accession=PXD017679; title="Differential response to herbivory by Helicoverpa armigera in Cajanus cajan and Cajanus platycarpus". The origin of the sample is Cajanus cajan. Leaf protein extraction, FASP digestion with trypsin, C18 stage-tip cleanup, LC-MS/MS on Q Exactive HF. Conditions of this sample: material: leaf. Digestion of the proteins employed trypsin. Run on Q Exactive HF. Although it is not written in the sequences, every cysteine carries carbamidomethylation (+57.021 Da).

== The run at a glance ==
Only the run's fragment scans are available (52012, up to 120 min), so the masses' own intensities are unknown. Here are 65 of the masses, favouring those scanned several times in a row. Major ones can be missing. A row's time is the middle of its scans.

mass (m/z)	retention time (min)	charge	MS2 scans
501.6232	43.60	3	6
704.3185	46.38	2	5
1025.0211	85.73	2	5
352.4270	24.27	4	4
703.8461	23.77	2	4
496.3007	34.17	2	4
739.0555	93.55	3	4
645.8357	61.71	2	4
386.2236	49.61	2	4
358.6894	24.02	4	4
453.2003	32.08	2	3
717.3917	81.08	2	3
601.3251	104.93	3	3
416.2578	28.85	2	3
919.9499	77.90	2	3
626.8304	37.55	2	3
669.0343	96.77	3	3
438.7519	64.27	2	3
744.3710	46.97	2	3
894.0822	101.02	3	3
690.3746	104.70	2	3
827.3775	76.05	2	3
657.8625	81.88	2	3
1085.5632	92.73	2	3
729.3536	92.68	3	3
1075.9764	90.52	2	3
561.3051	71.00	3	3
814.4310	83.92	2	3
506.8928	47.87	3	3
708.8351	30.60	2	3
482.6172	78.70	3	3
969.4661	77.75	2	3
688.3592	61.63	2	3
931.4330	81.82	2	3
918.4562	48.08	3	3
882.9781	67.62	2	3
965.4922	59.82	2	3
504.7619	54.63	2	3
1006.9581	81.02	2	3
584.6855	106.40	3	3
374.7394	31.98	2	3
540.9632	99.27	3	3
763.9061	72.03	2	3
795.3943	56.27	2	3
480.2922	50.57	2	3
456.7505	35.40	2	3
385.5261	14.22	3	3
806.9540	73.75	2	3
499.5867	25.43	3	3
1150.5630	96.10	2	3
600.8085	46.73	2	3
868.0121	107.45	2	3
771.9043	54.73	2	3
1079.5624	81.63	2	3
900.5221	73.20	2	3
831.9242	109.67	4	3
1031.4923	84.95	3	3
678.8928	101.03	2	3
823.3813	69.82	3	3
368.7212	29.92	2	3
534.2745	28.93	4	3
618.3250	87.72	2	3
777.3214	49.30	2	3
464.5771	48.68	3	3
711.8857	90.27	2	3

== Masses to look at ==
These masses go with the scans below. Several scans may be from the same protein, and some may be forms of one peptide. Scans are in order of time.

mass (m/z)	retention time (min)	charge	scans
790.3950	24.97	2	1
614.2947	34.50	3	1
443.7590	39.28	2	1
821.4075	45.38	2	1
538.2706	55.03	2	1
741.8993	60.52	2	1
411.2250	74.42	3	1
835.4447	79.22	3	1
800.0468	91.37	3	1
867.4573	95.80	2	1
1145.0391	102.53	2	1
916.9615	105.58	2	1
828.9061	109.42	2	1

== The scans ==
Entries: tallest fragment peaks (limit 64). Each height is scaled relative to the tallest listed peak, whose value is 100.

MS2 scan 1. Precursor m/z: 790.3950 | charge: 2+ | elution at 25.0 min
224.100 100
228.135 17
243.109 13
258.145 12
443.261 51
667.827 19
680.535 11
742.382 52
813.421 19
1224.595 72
Peak identities: 228.14 b2; 243.11 internal NQ; 258.15 y2-NH3; 443.26 y4; 667.83 y14-H2O 2+; 742.38 y8; 813.42 y9; 1224.60 y13
Possible identities:
- INQPDQAAGGGQPAQK: 90%

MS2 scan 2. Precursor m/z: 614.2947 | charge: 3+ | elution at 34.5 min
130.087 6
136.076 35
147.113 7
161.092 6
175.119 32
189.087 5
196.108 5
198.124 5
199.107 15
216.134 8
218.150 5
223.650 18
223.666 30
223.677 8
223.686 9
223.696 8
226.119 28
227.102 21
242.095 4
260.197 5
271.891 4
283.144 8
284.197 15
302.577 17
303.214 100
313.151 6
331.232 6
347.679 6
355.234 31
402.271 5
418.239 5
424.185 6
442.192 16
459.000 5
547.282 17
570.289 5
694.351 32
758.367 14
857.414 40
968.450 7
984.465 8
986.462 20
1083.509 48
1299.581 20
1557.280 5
Peak identities: 136.08 Imm-Y; 161.09 a2; 175.12 y1; 189.09 b2; 198.12 internal PQ-CO; 199.11 b4-NH3 2+; 216.13 internal SK; 226.12 internal PQ; 227.10 internal EP; 303.21 y2; 313.15 internal PQS; 347.68 y5 2+; 418.24 y3; 442.19 internal PQSE; 547.28 y4; 694.35 y5; 758.37 b7; 857.41 y6; 968.45 y7-H2O; 984.47 b9; 986.46 y7; 1083.51 y8; 1299.58 y10
Possible identities:
- TSKPQSEPEYFEDKR: 99%

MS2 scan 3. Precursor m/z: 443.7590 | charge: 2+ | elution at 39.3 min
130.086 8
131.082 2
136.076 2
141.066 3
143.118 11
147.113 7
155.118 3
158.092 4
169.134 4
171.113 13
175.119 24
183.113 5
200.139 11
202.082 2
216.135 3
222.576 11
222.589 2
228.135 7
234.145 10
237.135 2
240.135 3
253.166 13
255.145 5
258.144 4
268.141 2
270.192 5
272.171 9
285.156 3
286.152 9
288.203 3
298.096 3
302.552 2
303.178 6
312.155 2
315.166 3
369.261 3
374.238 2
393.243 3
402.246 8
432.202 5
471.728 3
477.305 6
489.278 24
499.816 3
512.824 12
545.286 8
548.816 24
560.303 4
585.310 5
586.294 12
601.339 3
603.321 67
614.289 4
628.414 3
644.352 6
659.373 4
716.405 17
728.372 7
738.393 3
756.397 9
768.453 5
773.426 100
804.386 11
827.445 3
Peak identities: 143.12 a2; 158.09 y1-NH3; 171.11 b2; 175.12 y1; 200.14 internal IN-CO; 202.08 internal NS; 228.14 internal IN; 285.16 internal GIN; 286.15 y2-NH3; 303.18 y2; 315.17 internal INS; 402.25 y3; 489.28 y4; 585.31 y5-H2O; 586.29 y5-NH3; 603.32 y5; 716.41 y6; 756.40 y7-NH3; 773.43 y7
Possible identities:
- IGINSVQR: 99%

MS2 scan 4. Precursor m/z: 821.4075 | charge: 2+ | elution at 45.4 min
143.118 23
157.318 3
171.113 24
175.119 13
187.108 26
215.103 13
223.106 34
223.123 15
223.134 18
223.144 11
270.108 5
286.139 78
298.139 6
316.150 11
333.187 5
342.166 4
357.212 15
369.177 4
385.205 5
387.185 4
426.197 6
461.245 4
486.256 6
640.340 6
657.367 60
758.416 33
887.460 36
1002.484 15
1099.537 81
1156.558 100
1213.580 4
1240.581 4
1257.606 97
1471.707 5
Peak identities: 143.12 a2; 171.11 b2; 175.12 y1; 187.11 internal VD-CO; 215.10 internal VD; 270.11 internal GPD; 286.14 b3; 298.14 internal DVT-H2O; 316.15 internal DVT; 333.19 y3; 357.21 a4; 385.21 b4; 461.25 y4; 486.26 b5; 657.37 y6; 758.42 y7; 887.46 y8; 1002.48 y9; 1099.54 y10; 1156.56 y11; 1240.58 y12-NH3; 1257.61 y12; 1471.71 y14
Possible identities:
- AVDVTGPDETPVQGTR: 99%

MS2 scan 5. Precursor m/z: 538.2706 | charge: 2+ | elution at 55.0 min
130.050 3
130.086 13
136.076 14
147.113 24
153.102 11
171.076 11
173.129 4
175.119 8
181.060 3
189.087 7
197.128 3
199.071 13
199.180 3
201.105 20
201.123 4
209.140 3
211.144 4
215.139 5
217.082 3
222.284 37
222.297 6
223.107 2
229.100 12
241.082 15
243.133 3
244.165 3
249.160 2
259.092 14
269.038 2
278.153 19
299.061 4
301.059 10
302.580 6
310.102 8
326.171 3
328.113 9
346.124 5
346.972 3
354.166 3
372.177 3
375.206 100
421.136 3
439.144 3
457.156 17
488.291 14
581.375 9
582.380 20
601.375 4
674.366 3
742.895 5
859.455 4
Peak identities: 130.09 y1-NH3; 147.11 y1; 189.09 a2; 199.07 b2-H2O; 201.11 internal PM-CO; 211.14 internal IP; 215.14 internal EI-CO; 217.08 b2; 229.10 internal PM; 241.08 internal EE-H2O; 243.13 internal EI; 259.09 internal EE; 278.15 y2; 328.11 b3-H2O; 346.12 b3; 354.17 internal EEI-H2O; 372.18 internal EEI; 375.21 y3; 457.16 b4-H2O; 488.29 y4; 601.38 y5; 859.46 y7
Possible identities:
- ESEEIIPMK: 99%

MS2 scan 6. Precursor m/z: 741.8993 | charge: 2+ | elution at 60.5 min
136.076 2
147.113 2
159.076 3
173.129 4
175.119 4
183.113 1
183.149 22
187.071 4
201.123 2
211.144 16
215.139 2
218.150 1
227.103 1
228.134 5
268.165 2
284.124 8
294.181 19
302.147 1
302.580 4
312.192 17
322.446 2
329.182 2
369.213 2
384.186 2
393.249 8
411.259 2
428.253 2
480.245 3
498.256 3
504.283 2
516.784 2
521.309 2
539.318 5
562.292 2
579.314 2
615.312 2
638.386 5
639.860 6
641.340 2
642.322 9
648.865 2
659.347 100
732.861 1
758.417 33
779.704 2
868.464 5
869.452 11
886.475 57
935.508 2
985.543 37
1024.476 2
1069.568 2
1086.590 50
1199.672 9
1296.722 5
Peak identities: 159.08 a2; 173.13 internal TV-CO; 175.12 y1; 183.11 internal TV-H2O; 183.15 internal PL-CO; 187.07 b2; 201.12 internal TV; 211.14 internal PL; 215.14 internal LT; 227.10 internal EP; 228.13 internal VQ; 284.12 b3; 294.18 internal PLT-H2O; 312.19 internal PLT; 329.18 internal TVQ; 384.19 internal PGTQ; 411.26 internal PLTV; 428.25 internal TVQV; 480.25 b5-H2O; 498.26 b5; 539.32 internal PLTVQ; 562.29 y5; 579.31 b6-H2O; 638.39 internal PLTVQV; 639.86 y12-H2O 2+; 641.34 y6-H2O; 642.32 y6-NH3; 648.87 y12 2+; 659.35 y6; 758.42 y7; 868.46 y8-H2O; 869.45 y8-NH3; 886.48 y8; 985.54 y9; 1069.57 y10-NH3; 1086.59 y10; 1199.67 y11; 1296.72 y12
Possible identities:
- GEPLTVQVPGTQTR: 99%

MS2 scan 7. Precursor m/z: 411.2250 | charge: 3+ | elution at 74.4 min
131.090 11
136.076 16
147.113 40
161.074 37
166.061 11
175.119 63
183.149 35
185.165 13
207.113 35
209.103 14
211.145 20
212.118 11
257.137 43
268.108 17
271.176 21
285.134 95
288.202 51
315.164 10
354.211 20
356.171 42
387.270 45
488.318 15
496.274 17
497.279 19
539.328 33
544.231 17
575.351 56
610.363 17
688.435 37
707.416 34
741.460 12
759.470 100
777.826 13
Peak identities: 161.07 a2; 175.12 y1; 209.10 internal HA; 257.14 internal FH-CO; 271.18 y2-NH3; 285.13 internal FH; 288.20 y2; 356.17 internal FHA; 387.27 y3; 488.32 y4; 544.23 b5; 575.35 y5; 688.44 y6; 741.46 y7-H2O; 759.47 y7
Possible identities:
- GMFHALSTVLR: 99%

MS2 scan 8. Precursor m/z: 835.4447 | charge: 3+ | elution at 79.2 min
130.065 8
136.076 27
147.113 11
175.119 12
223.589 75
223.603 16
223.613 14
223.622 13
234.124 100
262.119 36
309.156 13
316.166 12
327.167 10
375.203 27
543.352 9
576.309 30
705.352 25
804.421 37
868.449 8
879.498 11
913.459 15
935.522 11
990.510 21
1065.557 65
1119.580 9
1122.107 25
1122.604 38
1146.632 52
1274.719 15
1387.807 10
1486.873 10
Peak identities: no ion series assigned
Possible identities: no reliable match

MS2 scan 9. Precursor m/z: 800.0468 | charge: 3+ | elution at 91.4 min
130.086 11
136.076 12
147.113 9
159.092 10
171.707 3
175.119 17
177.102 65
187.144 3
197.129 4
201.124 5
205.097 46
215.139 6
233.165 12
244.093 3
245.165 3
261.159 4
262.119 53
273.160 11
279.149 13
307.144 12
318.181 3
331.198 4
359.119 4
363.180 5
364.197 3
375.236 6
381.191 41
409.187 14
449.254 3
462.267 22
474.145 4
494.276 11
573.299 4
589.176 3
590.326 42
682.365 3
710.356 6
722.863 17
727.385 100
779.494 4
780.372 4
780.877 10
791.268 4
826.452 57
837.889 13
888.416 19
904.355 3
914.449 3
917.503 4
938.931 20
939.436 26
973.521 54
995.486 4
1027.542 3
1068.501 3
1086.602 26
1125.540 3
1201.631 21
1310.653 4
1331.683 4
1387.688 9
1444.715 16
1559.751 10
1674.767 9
Peak identities: 175.12 y1; 177.10 a2; 187.14 internal IT-CO; 197.13 internal IT-H2O; 201.12 internal SI; 205.10 b2; 215.14 internal IT; 233.17 internal FI-CO; 244.09 internal GGE; 261.16 internal FI; 262.12 b3; 318.18 internal GFI; 359.12 internal DGGE; 364.20 y6 2+; 375.24 y3; 381.19 a4; 409.19 b4; 462.27 y4; 573.30 y5-NH3; 590.33 y5; 710.36 y6-NH3; 722.86 y13 2+; 727.39 y6; 780.37 y14 2+; 826.45 y7; 837.89 y15 2+; 888.42 y16 2+; 938.93 y17 2+; 939.44 y17 2+ M+1; 973.52 y8; 995.49 y18 2+; 1086.60 y9; 1201.63 y10; 1387.69 y12; 1444.72 y13; 1559.75 y14; 1674.77 y15
Possible identities:
- GFGFITTDDGGEDLFVHQSSIR: 99%

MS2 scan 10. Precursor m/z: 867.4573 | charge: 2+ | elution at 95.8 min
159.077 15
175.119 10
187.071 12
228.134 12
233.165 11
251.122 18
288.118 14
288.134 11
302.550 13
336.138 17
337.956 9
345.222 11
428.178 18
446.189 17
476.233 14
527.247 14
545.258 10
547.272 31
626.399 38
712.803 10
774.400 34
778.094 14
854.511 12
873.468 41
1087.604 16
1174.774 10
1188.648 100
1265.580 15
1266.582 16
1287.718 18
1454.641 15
Peak identities: 159.08 b2; 187.07 internal GE; 228.13 internal NL; 288.12 b3; 428.18 b5-H2O; 446.19 b5; 476.23 y4; 527.25 b6-H2O; 545.26 b6; 547.27 y5; 774.40 y7; 873.47 y8; 1087.60 y10; 1188.65 y11; 1287.72 y12
Possible identities:
- TGESAVTTIVNLAEEAK at M+1: 99%

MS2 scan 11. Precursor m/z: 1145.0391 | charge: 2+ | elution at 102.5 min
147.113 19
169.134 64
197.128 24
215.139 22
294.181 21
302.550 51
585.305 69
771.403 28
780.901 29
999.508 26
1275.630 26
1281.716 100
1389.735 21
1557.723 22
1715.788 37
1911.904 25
Peak identities: 147.11 y1; 169.13 internal PV-CO; 197.13 internal PV; 294.18 y2; 585.31 y4; 771.40 y6; 999.51 y8; 1557.72 y12; 1715.79 y14; 1911.90 y16
Possible identities:
- ETFPVGTEWDQLDSVYQFK: 90%

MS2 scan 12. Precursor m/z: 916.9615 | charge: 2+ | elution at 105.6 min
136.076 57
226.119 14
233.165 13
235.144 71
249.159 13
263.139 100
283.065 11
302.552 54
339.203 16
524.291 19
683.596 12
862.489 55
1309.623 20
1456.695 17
Peak identities: 136.08 Imm-Y; 226.12 internal PQ; 235.14 a2; 263.14 b2; 339.20 internal PQL; 524.29 y4; 862.49 y7; 1309.62 y11; 1456.70 y12
Possible identities:
- VYLFGCTEPQLVMFK at M+1: 90%

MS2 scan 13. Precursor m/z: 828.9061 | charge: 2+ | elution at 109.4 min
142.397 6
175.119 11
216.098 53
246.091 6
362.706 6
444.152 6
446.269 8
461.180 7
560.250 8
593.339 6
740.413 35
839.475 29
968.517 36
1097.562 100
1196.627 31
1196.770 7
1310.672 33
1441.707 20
Peak identities: 175.12 y1; 216.10 b2; 246.09 internal NM; 444.15 b4-NH3; 446.27 y4; 461.18 b4; 560.25 b5; 593.34 y5; 740.41 y6; 839.48 y7; 968.52 y8; 1097.56 y9; 1196.63 y10; 1310.67 y11; 1441.71 y12
Possible identities:
- TNMNVEEVFFSIAR: 99%

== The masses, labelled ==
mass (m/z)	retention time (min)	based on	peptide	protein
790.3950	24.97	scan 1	INQPDQAAGGGQPAQK	Ras-related protein ARA-3 (A0A151U835)
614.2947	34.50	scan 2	TSKPQSEPEYFEDKR	Myosin-H heavy chain (A0A151TKL1)
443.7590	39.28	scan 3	IGINSVQR	Myosin-H heavy chain (A0A151TKL1)
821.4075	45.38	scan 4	AVDVTGPDETPVQGTR	Glycine-rich protein 2b (A0A151RNE5)
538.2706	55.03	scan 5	ESEEIIPMK	Myosin-H heavy chain (A0A151TKL1)
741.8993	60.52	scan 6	GEPLTVQVPGTQTR	UDP-glucuronate decarboxylase (A0A151TMH5)
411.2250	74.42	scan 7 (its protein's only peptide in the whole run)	GMFHALSTVLR	Mitochondrial substrate carrier family protein B (A0A151SNL4) (rests on one peptide)
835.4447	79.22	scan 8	unlabelled	-
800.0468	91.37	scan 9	GFGFITTDDGGEDLFVHQSSIR	Glycine-rich protein 2b (A0A151RNE5)
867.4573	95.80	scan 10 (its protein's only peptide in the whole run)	TGESAVTTIVNLAEEAK at M+1	Mitochondrial substrate carrier family protein B (A0A151SNL4) (rests on one peptide)
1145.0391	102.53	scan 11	ETFPVGTEWDQLDSVYQFK	Myosin-H heavy chain (A0A151TKL1)
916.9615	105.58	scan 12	VYLFGCTEPQLVMFK at M+1	Myosin-H heavy chain (A0A151TKL1)
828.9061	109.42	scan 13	TNMNVEEVFFSIAR	Ras-related protein ARA-3 (A0A151U835)

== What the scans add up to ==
- Scans 1 and 13: 2 peptides of Ras-related protein ARA-3 (KK1_008180, A0A151U835). These scans cover residues 162-175 and 195-210 of its 216 residues.
- Scans 2, 3, 5, 11 and 12: 5 peptides of Myosin-H heavy chain (KK1_023919, A0A151TKL1). These scans cover residues 43-57, 65-83, 104-118 and 142-158 of its 349 residues.
- Scans 4 and 9: 2 peptides of Glycine-rich protein 2b (KK1_034453, A0A151RNE5). These scans cover residues 21-42 and 69-84 of its 196 residues.
- Scans 7 and 10: 2 peptides of Mitochondrial substrate carrier family protein B (KK1_002577, A0A151SNL4). These scans cover residues 8-24 and 185-195 of its 355 residues.